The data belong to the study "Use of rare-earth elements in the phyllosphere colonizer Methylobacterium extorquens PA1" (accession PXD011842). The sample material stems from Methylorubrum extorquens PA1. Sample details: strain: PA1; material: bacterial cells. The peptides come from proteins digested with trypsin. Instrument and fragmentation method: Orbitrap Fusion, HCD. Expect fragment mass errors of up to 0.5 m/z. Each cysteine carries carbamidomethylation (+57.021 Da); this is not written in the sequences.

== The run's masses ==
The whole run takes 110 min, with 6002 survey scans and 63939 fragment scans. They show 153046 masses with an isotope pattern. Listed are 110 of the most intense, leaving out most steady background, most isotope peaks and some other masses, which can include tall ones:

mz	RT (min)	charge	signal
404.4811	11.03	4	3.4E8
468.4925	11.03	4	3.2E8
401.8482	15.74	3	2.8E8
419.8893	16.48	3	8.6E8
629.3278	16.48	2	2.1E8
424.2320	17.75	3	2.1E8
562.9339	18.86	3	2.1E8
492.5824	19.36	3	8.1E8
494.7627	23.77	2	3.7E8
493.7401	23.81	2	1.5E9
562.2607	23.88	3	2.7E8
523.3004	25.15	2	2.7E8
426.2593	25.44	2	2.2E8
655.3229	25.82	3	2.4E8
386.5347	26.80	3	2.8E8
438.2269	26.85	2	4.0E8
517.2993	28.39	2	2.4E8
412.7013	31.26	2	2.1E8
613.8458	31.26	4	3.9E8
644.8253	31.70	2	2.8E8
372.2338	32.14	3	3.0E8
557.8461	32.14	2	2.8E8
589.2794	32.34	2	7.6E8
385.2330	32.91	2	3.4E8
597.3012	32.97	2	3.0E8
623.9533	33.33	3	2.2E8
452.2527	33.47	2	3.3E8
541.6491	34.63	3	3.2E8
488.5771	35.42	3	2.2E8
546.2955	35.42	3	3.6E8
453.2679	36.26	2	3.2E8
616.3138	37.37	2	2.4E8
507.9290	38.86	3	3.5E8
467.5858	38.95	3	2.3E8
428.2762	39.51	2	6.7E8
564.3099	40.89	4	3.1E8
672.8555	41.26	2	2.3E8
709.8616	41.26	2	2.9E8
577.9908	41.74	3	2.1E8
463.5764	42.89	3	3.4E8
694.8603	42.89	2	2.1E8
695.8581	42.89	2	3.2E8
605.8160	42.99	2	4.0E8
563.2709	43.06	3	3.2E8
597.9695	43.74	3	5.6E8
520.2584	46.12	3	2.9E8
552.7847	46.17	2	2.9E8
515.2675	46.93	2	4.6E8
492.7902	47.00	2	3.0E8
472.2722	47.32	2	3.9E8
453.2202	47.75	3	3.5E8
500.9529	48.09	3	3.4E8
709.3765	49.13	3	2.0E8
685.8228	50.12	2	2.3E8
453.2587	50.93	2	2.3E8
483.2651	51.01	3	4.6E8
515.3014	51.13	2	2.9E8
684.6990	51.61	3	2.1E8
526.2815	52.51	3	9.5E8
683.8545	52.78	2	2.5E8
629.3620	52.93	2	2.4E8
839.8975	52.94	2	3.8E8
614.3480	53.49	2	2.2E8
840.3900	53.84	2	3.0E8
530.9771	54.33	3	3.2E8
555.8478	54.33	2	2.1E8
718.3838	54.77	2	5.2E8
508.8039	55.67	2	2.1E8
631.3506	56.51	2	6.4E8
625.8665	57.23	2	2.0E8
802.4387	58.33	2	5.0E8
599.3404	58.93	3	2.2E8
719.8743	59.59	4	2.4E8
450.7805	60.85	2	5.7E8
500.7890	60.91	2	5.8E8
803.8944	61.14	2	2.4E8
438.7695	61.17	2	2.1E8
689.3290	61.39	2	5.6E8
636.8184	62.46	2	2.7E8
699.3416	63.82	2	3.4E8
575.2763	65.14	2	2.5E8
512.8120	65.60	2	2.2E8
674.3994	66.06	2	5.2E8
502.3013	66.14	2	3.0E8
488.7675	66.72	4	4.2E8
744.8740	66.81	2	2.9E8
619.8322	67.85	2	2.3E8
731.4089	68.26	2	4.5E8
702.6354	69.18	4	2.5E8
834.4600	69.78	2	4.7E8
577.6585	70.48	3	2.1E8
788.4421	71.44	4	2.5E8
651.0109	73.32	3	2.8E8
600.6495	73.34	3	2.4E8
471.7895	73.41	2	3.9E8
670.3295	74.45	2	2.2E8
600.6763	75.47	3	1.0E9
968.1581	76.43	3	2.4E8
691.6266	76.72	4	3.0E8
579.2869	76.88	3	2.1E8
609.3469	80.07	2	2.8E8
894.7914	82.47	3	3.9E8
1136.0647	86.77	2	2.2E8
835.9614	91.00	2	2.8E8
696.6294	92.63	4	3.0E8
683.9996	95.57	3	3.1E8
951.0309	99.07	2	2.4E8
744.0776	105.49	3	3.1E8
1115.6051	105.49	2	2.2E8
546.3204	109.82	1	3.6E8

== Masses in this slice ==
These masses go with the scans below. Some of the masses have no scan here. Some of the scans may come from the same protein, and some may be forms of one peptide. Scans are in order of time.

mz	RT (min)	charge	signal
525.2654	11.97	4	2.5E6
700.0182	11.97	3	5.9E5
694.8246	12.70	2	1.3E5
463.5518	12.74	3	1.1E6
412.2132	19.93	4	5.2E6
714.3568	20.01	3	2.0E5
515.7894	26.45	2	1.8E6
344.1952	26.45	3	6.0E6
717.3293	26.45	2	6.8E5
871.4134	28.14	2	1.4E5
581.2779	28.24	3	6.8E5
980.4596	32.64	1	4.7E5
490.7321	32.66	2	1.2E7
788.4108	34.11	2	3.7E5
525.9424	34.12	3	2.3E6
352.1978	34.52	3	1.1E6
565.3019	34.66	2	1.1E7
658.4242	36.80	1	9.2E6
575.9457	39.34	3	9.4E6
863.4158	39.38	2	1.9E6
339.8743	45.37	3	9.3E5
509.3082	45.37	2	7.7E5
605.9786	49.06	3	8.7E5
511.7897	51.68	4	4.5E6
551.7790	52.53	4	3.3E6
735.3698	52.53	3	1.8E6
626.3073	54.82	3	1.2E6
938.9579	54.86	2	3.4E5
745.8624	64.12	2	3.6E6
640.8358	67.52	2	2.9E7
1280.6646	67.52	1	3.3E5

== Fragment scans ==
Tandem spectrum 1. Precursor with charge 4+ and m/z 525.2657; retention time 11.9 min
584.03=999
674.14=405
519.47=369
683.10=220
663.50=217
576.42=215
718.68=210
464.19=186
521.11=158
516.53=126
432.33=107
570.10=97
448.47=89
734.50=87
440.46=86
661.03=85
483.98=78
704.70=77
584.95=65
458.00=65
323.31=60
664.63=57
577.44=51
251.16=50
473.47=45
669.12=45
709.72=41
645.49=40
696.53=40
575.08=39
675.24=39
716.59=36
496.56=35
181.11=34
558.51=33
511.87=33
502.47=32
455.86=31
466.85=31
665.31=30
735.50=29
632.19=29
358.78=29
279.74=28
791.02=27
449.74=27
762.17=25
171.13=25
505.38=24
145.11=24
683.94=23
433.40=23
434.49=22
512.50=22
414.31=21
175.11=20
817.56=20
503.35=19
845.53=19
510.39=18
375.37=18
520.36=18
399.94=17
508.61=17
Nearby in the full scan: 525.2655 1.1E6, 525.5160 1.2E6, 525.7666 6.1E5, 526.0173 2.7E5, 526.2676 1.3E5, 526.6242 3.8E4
Peptide: RPQGARNDAAEPTASGSGTVR (almost certain, 99%)
Protein: Protein HflC (BK022_00530, A0A1S1P5Q4, Methylorubrum extorquens)
Annotation:
* 375.37 = y3
* 432.33 = y4
* 576.42 = y6
* 663.50 = y7
* 734.50 = y8
* 466.85 = y10++
* 510.39 = b5
* 448.47 = b8++
* 584.03 = b11++
* 683.10 = b13++
* 718.68 = b14++
* 762.17 = b15++
* 414.31 = y4-H2O
* 817.56 = y9-H2O
* 674.14 = b13-H2O++
* 519.47 = y5 or b10++
* 521.11 = precursor-H2O++++
* 433.40 = y4 isotope
* 577.44 = y6 isotope
* 664.63 = y7 isotope
* 735.50 = y8 isotope

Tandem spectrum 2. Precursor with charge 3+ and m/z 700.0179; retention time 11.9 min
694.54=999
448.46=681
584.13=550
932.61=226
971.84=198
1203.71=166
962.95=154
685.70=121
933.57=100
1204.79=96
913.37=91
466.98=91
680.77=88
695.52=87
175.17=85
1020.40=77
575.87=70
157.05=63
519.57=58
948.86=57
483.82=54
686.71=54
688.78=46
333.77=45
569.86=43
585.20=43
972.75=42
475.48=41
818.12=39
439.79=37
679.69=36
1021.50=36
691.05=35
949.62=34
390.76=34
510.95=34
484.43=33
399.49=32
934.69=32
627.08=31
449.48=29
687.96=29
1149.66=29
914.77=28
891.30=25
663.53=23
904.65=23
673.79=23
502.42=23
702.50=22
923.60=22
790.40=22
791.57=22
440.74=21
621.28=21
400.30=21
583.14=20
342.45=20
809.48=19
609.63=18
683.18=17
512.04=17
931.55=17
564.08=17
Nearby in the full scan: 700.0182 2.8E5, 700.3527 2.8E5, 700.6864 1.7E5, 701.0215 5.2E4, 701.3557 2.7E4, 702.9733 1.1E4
The same neutral mass as scan 1, in a different charge state and at about the same time. The peaks in common include scan 1's b8++, b11++, y7 and y10++.
Peptide: RPQGARNDAAEPTASGSGTVR (almost certain, 99%)
Protein: Protein HflC (BK022_00530, A0A1S1P5Q4, Methylorubrum extorquens)
Annotation:
* 175.17 = y1
* 663.53 = y7
* 932.61 = y10
* 466.98 = y10++
* 1203.71 = y13
* 971.84 = y20++
* 333.77 = b6++
* 448.46 = b8++
* 483.82 = b9++
* 584.13 = b11++
* 790.40 = b16++
* 913.37 = b19++
* 1149.66 = b11-NH3
* 933.57 = y10 isotope
* 1204.79 = y13 isotope

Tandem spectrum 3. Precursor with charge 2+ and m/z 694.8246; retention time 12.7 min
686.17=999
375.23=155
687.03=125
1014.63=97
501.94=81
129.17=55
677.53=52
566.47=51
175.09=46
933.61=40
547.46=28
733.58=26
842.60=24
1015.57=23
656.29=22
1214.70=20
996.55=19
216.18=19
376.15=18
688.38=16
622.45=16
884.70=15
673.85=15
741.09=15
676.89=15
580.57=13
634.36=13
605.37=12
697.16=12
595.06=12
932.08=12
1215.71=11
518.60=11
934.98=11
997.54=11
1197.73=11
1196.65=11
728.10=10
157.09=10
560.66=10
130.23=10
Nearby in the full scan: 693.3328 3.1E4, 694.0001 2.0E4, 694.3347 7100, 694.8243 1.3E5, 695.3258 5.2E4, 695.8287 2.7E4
Peptide: QEELRGEGDAER (almost certain, 99%)
Protein: Protein HflC (BK022_00530, A0A1S1P5Q4, Methylorubrum extorquens)
Annotation:
* 175.09 = y1
* 375.23 = y3
* 547.46 = y5
* 733.58 = y7
* 501.94 = y9++
* 566.47 = y10++
* 656.29 = b5
* 842.60 = b7
* 1014.63 = b9
* 686.17 = precursor-H2O++
* 376.15 = y3 isotope
* 1015.57 = b9 isotope

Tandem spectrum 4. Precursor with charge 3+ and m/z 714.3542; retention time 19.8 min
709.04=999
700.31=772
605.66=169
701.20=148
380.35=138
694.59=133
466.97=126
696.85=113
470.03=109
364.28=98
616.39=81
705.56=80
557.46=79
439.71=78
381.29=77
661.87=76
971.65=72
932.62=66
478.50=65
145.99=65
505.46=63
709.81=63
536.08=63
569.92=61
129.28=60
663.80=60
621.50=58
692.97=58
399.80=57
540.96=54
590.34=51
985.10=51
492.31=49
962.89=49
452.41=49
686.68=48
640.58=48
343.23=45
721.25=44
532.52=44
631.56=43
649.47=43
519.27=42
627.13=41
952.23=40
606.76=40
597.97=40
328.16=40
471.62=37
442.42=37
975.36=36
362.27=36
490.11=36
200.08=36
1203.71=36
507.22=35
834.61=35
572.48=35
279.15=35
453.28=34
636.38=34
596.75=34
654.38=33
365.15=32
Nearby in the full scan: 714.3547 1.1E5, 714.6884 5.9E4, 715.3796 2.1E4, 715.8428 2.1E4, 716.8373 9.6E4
Peptide: (+43.01)-RPQGARNDAAEPTASGSGTVR (about even, 40%); something else (about even, 60%)
Protein: Protein HflC (BK022_00530, A0A1S1P5Q4, Methylorubrum extorquens), if the peptide is right
Annotation:
* 519.27 = y5
* 932.62 = y10
* 466.97 = y10++
* 1203.71 = y13
* 971.65 = y20++
* 200.08 = b1
* 540.96 = b10++
* 605.66 = b11++
* 470.03 = b8++ or b13+++

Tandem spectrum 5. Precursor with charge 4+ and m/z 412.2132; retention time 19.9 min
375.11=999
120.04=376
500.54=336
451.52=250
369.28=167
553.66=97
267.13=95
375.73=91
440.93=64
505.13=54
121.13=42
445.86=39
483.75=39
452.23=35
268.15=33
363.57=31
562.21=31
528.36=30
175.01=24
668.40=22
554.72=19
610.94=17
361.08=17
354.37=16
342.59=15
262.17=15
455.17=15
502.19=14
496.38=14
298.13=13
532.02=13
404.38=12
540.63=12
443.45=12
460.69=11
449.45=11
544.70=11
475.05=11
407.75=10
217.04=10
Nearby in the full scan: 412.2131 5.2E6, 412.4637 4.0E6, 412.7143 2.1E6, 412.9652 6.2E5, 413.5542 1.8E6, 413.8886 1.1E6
Peptide: unknown

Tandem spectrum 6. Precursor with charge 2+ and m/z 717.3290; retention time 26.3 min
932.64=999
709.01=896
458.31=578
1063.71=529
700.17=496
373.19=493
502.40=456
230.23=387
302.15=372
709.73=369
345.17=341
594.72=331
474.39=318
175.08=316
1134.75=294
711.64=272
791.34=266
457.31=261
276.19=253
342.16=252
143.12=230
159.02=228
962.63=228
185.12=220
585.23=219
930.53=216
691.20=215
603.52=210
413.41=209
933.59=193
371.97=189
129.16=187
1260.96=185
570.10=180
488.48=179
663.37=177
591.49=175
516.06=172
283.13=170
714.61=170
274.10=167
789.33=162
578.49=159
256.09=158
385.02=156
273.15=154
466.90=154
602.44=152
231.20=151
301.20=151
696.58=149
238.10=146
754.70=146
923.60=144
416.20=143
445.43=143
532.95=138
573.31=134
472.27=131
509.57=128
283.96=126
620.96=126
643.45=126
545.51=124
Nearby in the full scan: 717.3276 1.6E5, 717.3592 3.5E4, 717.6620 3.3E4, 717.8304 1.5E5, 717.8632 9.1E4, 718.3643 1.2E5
Against scan 2, this peptide measures about 664.39 Da lighter. Recurring here: scan 2's y1, y7, y10 and y10++.
Peptide: N(+0.98)DAAEPTASGSGTVR (highly likely, 95%)
Protein: Protein HflC (BK022_00530, A0A1S1P5Q4, Methylorubrum extorquens)
Annotation:
* 175.08 = y1
* 663.37 = y7
* 932.64 = y10
* 466.90 = y10++
* 602.44 = y13++
* 302.15 = b3
* 373.19 = b4
* 502.40 = b5
* 700.17 = b7
* 345.17 = a4
* 274.10 = y2 or a3
* 933.59 = y10 isotope

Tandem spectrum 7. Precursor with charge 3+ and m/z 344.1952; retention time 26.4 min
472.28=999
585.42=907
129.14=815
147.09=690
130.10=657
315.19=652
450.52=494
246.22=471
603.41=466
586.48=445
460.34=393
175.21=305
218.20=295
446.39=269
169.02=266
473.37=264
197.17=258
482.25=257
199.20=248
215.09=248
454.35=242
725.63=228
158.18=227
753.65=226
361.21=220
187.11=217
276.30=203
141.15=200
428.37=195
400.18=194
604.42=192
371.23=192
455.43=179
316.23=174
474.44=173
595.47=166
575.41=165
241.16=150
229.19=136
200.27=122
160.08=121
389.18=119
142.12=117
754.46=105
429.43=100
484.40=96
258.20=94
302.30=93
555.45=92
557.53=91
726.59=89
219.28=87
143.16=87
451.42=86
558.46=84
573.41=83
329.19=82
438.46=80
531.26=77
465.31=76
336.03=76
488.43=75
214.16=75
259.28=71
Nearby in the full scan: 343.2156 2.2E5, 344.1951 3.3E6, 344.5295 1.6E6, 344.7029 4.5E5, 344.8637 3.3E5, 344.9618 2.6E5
Peptide: MTRVDLPAK (almost certain, 99%)
Protein: Protein HflC (BK022_00530, A0A1S1P5Q4, Methylorubrum extorquens)
Annotation:
* 147.09 = y1
* 218.20 = y2
* 315.19 = y3
* 428.37 = y4
* 450.52 = y8++
* 389.18 = b3
* 488.43 = b4
* 603.41 = b5
* 302.30 = b5++
* 129.14 = y1-H2O
* 371.23 = b3-H2O
* 361.21 = a3
* 215.09 = b2-H2O or y4++
* 604.42 = b5 isotope

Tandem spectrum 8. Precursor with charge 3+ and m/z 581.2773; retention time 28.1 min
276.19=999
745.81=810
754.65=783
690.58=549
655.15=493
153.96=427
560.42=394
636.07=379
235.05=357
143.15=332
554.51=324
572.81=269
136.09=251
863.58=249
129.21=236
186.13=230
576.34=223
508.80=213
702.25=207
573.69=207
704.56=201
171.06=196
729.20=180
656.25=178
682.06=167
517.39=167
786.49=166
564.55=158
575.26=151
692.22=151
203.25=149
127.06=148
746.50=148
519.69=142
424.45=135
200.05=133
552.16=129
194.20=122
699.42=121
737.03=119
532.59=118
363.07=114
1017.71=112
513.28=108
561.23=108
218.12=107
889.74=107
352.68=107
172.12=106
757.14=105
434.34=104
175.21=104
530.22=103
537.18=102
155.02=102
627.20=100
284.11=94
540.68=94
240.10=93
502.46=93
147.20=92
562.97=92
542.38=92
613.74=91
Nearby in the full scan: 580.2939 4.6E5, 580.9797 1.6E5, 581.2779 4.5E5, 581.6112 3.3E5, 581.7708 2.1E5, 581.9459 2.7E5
Peptide: SM(+15.99)QAYEQALKGQDTR (almost certain, 99%)
Protein: Protein HflC (BK022_00530, A0A1S1P5Q4, Methylorubrum extorquens)
Annotation:
* 175.21 = y1
* 276.19 = y2
* 576.34 = y5
* 704.56 = y6
* 508.80 = y9++
* 655.15 = y11++
* 690.58 = y12++
* 754.65 = y13++
* 235.05 = b2
* 363.07 = b3
* 434.34 = b4
* 519.69 = b9++
* 136.09 = imm(Y)

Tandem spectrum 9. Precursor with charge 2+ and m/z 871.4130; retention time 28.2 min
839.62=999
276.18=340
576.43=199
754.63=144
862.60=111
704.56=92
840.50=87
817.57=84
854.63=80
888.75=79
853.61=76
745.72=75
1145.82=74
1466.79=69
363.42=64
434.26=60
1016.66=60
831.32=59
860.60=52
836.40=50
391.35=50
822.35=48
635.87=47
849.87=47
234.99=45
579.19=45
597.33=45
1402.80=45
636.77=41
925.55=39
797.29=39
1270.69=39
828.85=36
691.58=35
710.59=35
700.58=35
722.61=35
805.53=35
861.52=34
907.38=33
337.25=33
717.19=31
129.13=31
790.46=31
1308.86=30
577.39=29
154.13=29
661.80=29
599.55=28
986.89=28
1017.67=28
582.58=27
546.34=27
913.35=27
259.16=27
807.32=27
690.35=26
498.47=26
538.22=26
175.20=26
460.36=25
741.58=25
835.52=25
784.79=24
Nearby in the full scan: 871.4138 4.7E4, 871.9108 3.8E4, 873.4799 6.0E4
Same neutral mass as scan 8, at another charge and at about the same time. The peaks in common include scan 8's b3, b4, y1, y2, y5, y6 and y13++.
Peptide: SM(+15.99)QAYEQALKGQDTR (almost certain, 99%)
Protein: Protein HflC (BK022_00530, A0A1S1P5Q4, Methylorubrum extorquens)
Annotation:
* 175.20 = y1
* 276.18 = y2
* 391.35 = y3
* 576.43 = y5
* 704.56 = y6
* 817.57 = y7
* 888.75 = y8
* 1016.66 = y9
* 1145.82 = y10
* 1308.86 = y11
* 754.63 = y13++
* 363.42 = b3
* 434.26 = b4
* 597.33 = b5
* 854.63 = b7
* 925.55 = b8
* 1466.79 = b13
* 836.40 = b7-H2O
* 862.60 = precursor-H2O++
* 577.39 = y5 isotope
* 1017.67 = y9 isotope

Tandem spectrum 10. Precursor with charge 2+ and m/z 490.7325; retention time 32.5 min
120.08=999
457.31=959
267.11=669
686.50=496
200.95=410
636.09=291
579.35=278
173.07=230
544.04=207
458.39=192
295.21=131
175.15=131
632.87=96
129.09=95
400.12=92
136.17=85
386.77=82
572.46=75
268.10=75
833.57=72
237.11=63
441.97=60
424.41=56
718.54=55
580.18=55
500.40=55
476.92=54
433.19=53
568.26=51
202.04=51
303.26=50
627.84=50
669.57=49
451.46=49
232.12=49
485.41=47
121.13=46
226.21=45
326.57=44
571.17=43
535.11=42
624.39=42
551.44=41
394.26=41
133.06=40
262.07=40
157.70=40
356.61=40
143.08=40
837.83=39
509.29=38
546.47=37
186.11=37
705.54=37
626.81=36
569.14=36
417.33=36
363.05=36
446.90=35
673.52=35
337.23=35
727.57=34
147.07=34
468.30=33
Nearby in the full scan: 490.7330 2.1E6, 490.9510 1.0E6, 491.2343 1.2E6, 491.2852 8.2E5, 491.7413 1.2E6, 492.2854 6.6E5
Peptide: FFNDPQGR (almost certain, 98%)
Protein: Protein HflC (BK022_00530, A0A1S1P5Q4, Methylorubrum extorquens)
Annotation:
* 175.15 = y1
* 232.12 = y2
* 457.31 = y4
* 572.46 = y5
* 686.50 = y6
* 833.57 = y7
* 295.21 = b2
* 267.11 = a2
* 458.39 = y4 isotope

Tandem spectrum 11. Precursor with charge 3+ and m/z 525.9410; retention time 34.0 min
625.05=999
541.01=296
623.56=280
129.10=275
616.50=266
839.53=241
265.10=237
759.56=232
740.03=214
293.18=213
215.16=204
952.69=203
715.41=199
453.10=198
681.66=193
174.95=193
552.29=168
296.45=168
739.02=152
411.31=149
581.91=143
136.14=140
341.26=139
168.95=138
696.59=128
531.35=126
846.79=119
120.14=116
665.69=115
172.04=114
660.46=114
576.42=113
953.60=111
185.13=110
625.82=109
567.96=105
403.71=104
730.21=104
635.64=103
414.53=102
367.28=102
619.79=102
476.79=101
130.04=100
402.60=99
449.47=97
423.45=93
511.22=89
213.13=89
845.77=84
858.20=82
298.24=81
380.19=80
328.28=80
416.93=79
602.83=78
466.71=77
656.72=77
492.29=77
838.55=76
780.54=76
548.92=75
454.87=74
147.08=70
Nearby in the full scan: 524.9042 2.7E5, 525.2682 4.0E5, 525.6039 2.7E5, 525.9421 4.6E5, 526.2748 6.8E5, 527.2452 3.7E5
Peptide: VDLPAKNSQAVYDR (almost certain, 99%)
Protein: Protein HflC (BK022_00530, A0A1S1P5Q4, Methylorubrum extorquens)
Annotation:
* 174.95 = y1
* 453.10 = y3
* 552.29 = y4
* 838.55 = y7
* 476.79 = y8++
* 541.01 = y9++
* 576.42 = y10++
* 625.05 = y11++
* 416.93 = y11+++
* 681.66 = y12++
* 454.87 = y12+++
* 739.02 = y13++
* 215.16 = b2
* 328.28 = b3
* 136.14 = imm(Y)

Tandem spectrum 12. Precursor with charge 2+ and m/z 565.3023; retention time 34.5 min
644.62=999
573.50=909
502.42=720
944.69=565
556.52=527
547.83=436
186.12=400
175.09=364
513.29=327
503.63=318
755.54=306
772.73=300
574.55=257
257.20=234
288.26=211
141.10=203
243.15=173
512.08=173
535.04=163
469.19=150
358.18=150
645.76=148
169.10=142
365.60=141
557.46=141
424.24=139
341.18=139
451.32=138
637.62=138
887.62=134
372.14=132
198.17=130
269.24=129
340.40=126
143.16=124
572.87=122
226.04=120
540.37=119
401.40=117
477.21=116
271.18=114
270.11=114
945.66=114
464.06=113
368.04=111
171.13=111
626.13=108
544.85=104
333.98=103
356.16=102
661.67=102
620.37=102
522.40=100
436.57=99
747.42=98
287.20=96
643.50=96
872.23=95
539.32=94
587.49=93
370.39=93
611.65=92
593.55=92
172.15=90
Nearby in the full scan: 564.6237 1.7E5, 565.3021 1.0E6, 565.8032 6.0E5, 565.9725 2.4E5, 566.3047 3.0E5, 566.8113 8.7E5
Peptide: ANGDQAATLIR (almost certain, 99%)
Protein: Protein HflC (BK022_00530, A0A1S1P5Q4, Methylorubrum extorquens)
Annotation:
* 175.09 = y1
* 288.26 = y2
* 401.40 = y3
* 502.42 = y4
* 573.50 = y5
* 644.62 = y6
* 772.73 = y7
* 887.62 = y8
* 944.69 = y9
* 186.12 = b2
* 243.15 = b3
* 358.18 = b4
* 169.10 = b2-NH3
* 226.04 = b3-NH3
* 341.18 = b4-NH3
* 469.19 = b5-NH3
* 539.32 = b6-H2O
* 540.37 = b6-NH3
* 556.52 = precursor-H2O++
* 574.55 = y5 isotope
* 645.76 = y6 isotope
* 945.66 = y9 isotope

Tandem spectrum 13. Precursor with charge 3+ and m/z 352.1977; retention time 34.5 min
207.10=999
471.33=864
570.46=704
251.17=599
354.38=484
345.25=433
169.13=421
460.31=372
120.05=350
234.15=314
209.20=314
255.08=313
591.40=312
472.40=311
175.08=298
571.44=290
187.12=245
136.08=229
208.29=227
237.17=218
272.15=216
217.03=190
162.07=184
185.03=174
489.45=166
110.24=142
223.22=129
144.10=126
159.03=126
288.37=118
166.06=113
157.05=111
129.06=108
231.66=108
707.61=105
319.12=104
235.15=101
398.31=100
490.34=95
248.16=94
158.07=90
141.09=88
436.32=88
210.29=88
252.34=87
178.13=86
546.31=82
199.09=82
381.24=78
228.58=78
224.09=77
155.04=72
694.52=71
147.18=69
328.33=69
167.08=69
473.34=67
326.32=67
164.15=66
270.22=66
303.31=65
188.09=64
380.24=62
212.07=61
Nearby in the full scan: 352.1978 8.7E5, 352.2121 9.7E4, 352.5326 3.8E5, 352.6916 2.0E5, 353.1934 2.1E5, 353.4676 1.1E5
Peptide: SFLHVGAAPR (more likely than not, 70%); something else (less likely, 30%)
Protein: Uncharacterized protein (KEC54_16245, A0AAX3WAK1, Methylorubrum extorquens), if the peptide is right
Annotation:
* 175.08 = y1
* 272.15 = y2
* 471.33 = y5
* 570.46 = y6
* 707.61 = y7
* 354.38 = y7++
* 326.32 = y3-NH3
* 217.03 = b2-H2O
* 207.10 = a2
* 110.24 = imm(H)
* 120.05 = imm(F)
* 472.40 = y5 isotope
* 571.44 = y6 isotope

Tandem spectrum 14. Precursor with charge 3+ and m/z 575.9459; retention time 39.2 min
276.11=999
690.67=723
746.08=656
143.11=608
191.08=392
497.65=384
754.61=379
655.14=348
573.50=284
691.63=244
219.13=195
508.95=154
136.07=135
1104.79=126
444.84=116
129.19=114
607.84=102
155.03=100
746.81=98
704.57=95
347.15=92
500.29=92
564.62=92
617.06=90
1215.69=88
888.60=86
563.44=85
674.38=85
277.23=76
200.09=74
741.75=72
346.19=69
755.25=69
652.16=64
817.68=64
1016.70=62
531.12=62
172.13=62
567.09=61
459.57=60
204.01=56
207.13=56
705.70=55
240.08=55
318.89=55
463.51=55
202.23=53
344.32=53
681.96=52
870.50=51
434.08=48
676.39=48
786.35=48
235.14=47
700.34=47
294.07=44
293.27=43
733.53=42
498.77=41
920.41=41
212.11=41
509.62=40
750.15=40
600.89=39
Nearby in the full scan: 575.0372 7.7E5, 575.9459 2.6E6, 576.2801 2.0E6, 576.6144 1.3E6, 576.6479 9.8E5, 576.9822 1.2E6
Compared with scan 8, this peptide measures about 15.99 Da lighter. The peaks in common include that scan's y2, y6, y9++, y11++, y12++ and y13++. Shifted by that mass: scan 8's b2 to 219.13, b3 to 347.15.
Peptide: SMQAYEQALKGQDTR (almost certain, 99%)
Protein: Protein HflC (BK022_00530, A0A1S1P5Q4, Methylorubrum extorquens)
Annotation:
* 276.11 = y2
* 704.57 = y6
* 888.60 = y8
* 444.84 = y8++
* 1016.70 = y9
* 508.95 = y9++
* 573.50 = y10++
* 655.14 = y11++
* 690.67 = y12++
* 754.61 = y13++
* 219.13 = b2
* 347.15 = b3
* 870.50 = y8-H2O
* 191.08 = a2
* 136.07 = imm(Y)
* 705.70 = y6 isotope

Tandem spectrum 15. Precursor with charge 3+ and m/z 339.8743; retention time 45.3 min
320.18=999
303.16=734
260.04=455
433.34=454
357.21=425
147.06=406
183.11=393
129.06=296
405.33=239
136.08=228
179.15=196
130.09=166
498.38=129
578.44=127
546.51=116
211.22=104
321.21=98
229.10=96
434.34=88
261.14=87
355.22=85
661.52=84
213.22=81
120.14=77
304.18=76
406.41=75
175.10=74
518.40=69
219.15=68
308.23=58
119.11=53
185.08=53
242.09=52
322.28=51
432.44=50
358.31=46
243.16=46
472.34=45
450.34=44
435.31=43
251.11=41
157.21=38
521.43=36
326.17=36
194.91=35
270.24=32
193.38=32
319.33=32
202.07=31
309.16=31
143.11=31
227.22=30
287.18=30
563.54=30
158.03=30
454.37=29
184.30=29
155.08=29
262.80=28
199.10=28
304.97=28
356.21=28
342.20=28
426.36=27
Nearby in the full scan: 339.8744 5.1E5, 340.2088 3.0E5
Peptide: YRIIDPLK (almost certain, 99%)
Protein: Protein HflC (BK022_00530, A0A1S1P5Q4, Methylorubrum extorquens)
Annotation:
* 147.06 = y1
* 260.04 = y2
* 357.21 = y3
* 179.15 = y3++
* 472.34 = y4
* 320.18 = b2
* 433.34 = b3
* 546.51 = b4
* 661.52 = b5
* 129.06 = y1-H2O
* 303.16 = b2-NH3
* 405.33 = a3
* 136.08 = imm(Y)
* 358.31 = y3 isotope
* 434.34 = b3 isotope

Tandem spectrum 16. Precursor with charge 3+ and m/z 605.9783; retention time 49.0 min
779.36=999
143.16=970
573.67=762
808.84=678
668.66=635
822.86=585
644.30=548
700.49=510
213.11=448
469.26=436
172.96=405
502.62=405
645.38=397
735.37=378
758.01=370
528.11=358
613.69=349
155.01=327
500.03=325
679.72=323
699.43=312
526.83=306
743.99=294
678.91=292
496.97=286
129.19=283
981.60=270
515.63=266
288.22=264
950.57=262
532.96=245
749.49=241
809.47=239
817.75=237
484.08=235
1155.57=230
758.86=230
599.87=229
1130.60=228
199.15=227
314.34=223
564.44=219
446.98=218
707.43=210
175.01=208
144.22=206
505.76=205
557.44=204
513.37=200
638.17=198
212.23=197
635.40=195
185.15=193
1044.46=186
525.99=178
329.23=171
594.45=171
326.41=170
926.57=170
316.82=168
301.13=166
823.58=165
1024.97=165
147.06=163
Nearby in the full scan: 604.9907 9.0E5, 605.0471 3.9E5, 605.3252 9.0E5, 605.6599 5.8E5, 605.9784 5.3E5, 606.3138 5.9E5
Relative to scan 12, this peptide measures about 686.32 Da heavier. Shared peaks include that scan's y2, y4 and y5.
Peptide: EATDIRAN(+0.98)GDQAATLIR (highly likely, 95%)
Protein: Protein HflC (BK022_00530, A0A1S1P5Q4, Methylorubrum extorquens)
Annotation:
* 288.22 = y2
* 502.62 = y4
* 573.67 = y5
* 1130.60 = y11
* 644.30 = y12++
* 700.49 = y13++
* 758.01 = y14++
* 808.84 = y15++
* 613.69 = b12-H2O++

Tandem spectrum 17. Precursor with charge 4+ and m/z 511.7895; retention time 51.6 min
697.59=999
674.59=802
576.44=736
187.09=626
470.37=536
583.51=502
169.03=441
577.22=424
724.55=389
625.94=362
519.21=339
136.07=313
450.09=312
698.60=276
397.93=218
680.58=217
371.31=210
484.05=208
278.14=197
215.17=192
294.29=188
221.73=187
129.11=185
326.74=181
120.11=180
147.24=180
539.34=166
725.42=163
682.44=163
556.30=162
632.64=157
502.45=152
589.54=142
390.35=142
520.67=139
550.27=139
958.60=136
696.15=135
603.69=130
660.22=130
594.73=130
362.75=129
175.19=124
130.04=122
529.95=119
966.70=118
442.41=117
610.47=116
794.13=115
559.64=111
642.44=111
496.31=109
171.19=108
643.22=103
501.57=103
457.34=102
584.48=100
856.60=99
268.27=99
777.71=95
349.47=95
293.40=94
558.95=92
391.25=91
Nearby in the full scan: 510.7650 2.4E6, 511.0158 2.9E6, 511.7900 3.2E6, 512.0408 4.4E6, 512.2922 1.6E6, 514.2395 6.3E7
Peptide: VRDVLNPVGQNKPGLYFK (almost certain, 99%)
Protein: Protein HflC (BK022_00530, A0A1S1P5Q4, Methylorubrum extorquens)
Annotation:
* 147.24 = y1
* 294.29 = y2
* 457.34 = y3
* 724.55 = y6
* 966.70 = y8
* 484.05 = y8++
* 576.44 = y10++
* 625.94 = y11++
* 674.59 = y12++
* 450.09 = y12+++
* 371.31 = b3
* 470.37 = b4
* 583.51 = b5
* 697.59 = b6
* 349.47 = b6++
* 397.93 = b7++
* 610.47 = y5-NH3
* 442.41 = a4
* 120.11 = imm(F)
* 136.07 = imm(Y)
* 584.48 = b5 isotope
* 698.60 = b6 isotope
* 725.42 = y6 isotope

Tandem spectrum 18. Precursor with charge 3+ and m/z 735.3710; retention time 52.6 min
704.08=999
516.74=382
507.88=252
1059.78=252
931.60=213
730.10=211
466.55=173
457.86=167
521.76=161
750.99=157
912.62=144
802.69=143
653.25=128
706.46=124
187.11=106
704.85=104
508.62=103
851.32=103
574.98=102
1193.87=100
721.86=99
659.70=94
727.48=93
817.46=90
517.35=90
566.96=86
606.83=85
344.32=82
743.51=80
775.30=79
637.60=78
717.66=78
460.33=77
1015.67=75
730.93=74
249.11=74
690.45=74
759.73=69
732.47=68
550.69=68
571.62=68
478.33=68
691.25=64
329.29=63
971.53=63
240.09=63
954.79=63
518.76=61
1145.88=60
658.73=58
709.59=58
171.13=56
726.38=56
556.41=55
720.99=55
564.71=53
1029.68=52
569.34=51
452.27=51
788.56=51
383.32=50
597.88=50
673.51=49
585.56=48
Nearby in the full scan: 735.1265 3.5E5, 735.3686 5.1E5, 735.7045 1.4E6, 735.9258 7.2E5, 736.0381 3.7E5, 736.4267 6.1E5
Peptide: TERADLMNTIQEDVNKQAK (almost certain, 98%)
Protein: Protein HflC (BK022_00530, A0A1S1P5Q4, Methylorubrum extorquens)
Annotation:
* 802.69 = y7
* 1059.78 = y9
* 606.83 = y16+++
* 817.46 = b7
* 516.74 = b9++
* 1145.88 = b10
* 1029.68 = b18++
* 329.29 = y3-NH3
* 556.41 = b5-NH3
* 507.88 = b9-H2O++
* 466.55 = b8++ or y8++
* 931.60 = y8 or b8

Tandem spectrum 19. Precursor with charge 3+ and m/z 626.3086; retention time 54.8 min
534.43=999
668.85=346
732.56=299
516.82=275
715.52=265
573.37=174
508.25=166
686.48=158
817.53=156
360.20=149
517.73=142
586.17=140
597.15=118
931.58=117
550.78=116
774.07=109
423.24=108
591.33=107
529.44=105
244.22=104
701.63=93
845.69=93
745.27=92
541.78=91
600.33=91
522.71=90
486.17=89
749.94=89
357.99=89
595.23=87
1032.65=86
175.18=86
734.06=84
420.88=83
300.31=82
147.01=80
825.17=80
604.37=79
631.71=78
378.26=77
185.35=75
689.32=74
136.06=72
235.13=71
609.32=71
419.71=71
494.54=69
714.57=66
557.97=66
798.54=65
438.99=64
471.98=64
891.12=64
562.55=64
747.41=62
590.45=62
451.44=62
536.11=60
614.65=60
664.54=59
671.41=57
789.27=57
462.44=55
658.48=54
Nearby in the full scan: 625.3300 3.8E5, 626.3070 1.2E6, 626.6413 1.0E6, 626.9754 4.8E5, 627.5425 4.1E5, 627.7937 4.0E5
Relative to scan 18, the neutral mass is about 327.19 Da lighter. The peaks in common include scan 18's b7 and b9++. Shifted by that mass: scan 18's y9 to 732.56 (y6 here).
Peptide: TERADLMNTIQEDVNK (almost certain, 99%)
Protein: Protein HflC (BK022_00530, A0A1S1P5Q4, Methylorubrum extorquens)
Annotation:
* 604.37 = y5
* 732.56 = y6
* 845.69 = y7
* 686.48 = b6
* 817.53 = b7
* 931.58 = b8
* 1032.65 = b9
* 516.82 = b9++
* 244.22 = y2-NH3
* 715.52 = y6-NH3
* 658.48 = a6
* 573.37 = b5 or b10++

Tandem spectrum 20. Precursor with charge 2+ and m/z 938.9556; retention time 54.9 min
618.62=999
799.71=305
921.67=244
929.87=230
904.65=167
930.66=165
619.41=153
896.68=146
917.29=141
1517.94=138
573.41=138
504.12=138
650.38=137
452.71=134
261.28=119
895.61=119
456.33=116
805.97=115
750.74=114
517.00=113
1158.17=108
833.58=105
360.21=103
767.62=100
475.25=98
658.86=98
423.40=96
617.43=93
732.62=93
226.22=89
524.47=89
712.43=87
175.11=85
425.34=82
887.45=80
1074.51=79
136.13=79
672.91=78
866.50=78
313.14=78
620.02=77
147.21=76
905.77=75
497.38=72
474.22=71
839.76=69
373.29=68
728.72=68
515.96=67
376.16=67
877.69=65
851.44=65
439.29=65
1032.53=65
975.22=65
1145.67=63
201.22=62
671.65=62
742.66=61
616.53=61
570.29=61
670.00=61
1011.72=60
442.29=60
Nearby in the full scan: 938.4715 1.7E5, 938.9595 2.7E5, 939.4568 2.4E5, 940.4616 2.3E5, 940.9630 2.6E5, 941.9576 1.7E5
Same neutral mass as scan 19, in a different charge state and at about the same time. Shared peaks include that scan's b9, b9++ and y6.
Peptide: TERADLMNTIQEDVNK (almost certain, 99%)
Protein: Protein HflC (BK022_00530, A0A1S1P5Q4, Methylorubrum extorquens)
Annotation:
* 147.21 = y1
* 261.28 = y2
* 360.21 = y3
* 475.25 = y4
* 732.62 = y6
* 573.41 = b5
* 1032.53 = b9
* 517.00 = b9++
* 1145.67 = b10
* 1517.94 = b13
* 799.71 = b7-H2O
* 929.87 = precursor-H2O++

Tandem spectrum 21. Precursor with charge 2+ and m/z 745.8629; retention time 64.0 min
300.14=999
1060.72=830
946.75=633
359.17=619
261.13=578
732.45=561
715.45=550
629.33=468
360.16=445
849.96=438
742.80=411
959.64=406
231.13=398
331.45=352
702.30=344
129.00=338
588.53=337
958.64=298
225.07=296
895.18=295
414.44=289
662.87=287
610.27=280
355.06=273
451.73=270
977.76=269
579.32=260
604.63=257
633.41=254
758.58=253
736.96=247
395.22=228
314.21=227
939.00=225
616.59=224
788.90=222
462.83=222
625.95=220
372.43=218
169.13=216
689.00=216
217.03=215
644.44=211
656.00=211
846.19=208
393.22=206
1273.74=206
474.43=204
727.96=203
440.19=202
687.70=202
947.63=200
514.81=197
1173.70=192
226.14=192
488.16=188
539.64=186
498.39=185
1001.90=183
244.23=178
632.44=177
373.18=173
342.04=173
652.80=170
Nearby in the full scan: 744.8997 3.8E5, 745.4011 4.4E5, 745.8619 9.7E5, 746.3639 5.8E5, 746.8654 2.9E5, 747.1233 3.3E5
Peptide: ADLMNTIQEDVNK (almost certain, 99%)
Protein: Protein HflC (BK022_00530, A0A1S1P5Q4, Methylorubrum extorquens)
Annotation:
* 261.13 = y2
* 732.45 = y6
* 946.75 = y8
* 1060.72 = y9
* 652.80 = y11++
* 300.14 = b3
* 129.00 = y1-H2O
* 244.23 = y2-NH3
* 169.13 = b2-H2O
* 629.33 = b6-NH3
* 736.96 = precursor-H2O++
* 947.63 = y8 isotope

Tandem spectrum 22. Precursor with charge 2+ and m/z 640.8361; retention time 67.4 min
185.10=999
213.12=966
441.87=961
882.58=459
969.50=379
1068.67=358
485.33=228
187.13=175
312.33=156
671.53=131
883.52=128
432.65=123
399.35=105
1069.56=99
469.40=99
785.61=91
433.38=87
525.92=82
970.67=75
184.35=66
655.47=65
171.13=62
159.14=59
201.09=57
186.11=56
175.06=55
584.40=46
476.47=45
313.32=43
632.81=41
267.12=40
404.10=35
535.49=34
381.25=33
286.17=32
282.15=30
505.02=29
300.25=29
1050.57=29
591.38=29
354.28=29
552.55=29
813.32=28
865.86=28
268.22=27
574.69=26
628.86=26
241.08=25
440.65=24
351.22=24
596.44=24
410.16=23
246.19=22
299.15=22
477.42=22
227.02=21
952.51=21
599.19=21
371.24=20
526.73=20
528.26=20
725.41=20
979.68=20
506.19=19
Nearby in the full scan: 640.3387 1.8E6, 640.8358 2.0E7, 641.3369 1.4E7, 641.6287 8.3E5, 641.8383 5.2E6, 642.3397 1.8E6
Peptide: LVVSPNSDFFR (almost certain, 99%)
Protein: Protein HflC (BK022_00530, A0A1S1P5Q4, Methylorubrum extorquens)
Annotation:
* 469.40 = y3
* 584.40 = y4
* 671.53 = y5
* 785.61 = y6
* 882.58 = y7
* 441.87 = y7++
* 969.50 = y8
* 485.33 = y8++
* 1068.67 = y9
* 213.12 = b2
* 312.33 = b3
* 399.35 = b4
* 952.51 = y8-NH3
* 1050.57 = y9-H2O
* 525.92 = y9-H2O++
* 185.10 = a2
* 883.52 = y7 isotope
* 970.67 = y8 isotope
* 1069.56 = y9 isotope

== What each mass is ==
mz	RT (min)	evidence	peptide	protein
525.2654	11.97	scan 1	RPQGARNDAAEPTASGSGTVR	Protein HflC (A0A1S1P5Q4)
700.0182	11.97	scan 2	RPQGARNDAAEPTASGSGTVR	Protein HflC (A0A1S1P5Q4)
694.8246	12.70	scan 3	QEELRGEGDAER	Protein HflC (A0A1S1P5Q4)
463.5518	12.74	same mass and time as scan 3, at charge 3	QEELRGEGDAER	Protein HflC (A0A1S1P5Q4)
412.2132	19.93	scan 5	unknown	-
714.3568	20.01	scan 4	(+43.01)-RPQGARNDAAEPTASGSGTVR (only a guess)	Protein HflC (A0A1S1P5Q4), if the peptide is right
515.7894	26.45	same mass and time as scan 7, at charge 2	MTRVDLPAK	Protein HflC (A0A1S1P5Q4)
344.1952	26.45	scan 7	MTRVDLPAK	Protein HflC (A0A1S1P5Q4)
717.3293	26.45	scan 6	N(+0.98)DAAEPTASGSGTVR	Protein HflC (A0A1S1P5Q4)
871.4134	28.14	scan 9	SM(+15.99)QAYEQALKGQDTR	Protein HflC (A0A1S1P5Q4)
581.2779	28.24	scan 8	SM(+15.99)QAYEQALKGQDTR	Protein HflC (A0A1S1P5Q4)
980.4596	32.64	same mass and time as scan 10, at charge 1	FFNDPQGR	Protein HflC (A0A1S1P5Q4)
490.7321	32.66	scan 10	FFNDPQGR	Protein HflC (A0A1S1P5Q4)
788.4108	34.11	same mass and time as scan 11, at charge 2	VDLPAKNSQAVYDR	Protein HflC (A0A1S1P5Q4)
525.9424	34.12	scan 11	VDLPAKNSQAVYDR	Protein HflC (A0A1S1P5Q4)
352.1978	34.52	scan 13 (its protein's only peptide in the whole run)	SFLHVGAAPR (uncertain)	Uncharacterized protein (A0AAX3WAK1), if the peptide is right (rests on one peptide)
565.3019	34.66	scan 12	ANGDQAATLIR	Protein HflC (A0A1S1P5Q4)
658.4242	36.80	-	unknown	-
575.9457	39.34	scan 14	SMQAYEQALKGQDTR	Protein HflC (A0A1S1P5Q4)
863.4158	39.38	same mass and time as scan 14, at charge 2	SMQAYEQALKGQDTR	Protein HflC (A0A1S1P5Q4)
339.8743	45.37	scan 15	YRIIDPLK	Protein HflC (A0A1S1P5Q4)
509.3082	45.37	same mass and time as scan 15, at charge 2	YRIIDPLK	Protein HflC (A0A1S1P5Q4)
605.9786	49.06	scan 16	EATDIRAN(+0.98)GDQAATLIR	Protein HflC (A0A1S1P5Q4)
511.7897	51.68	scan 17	VRDVLNPVGQNKPGLYFK	Protein HflC (A0A1S1P5Q4)
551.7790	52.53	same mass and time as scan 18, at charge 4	TERADLMNTIQEDVNKQAK	Protein HflC (A0A1S1P5Q4)
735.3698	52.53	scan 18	TERADLMNTIQEDVNKQAK	Protein HflC (A0A1S1P5Q4)
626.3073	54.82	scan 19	TERADLMNTIQEDVNK	Protein HflC (A0A1S1P5Q4)
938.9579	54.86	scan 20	TERADLMNTIQEDVNK	Protein HflC (A0A1S1P5Q4)
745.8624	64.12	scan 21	ADLMNTIQEDVNK	Protein HflC (A0A1S1P5Q4)
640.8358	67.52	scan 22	LVVSPNSDFFR	Protein HflC (A0A1S1P5Q4)
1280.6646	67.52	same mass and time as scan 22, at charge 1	LVVSPNSDFFR	Protein HflC (A0A1S1P5Q4)

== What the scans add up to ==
- Scans 1, 2, 3, 6, 7, 8, 9, 10, 11, 12, 14, 15, 16, 17, 18, 19, 20, 21 and 22: 15 peptides of Protein HflC (BK022_00530, A0A1S1P5Q4, Methylorubrum extorquens). These scans cover residues 42-59, 99-106, 144-162, 173-189, 197-213, 231-242 and 262-316 of its 316 residues. Scan 4 may belong here too.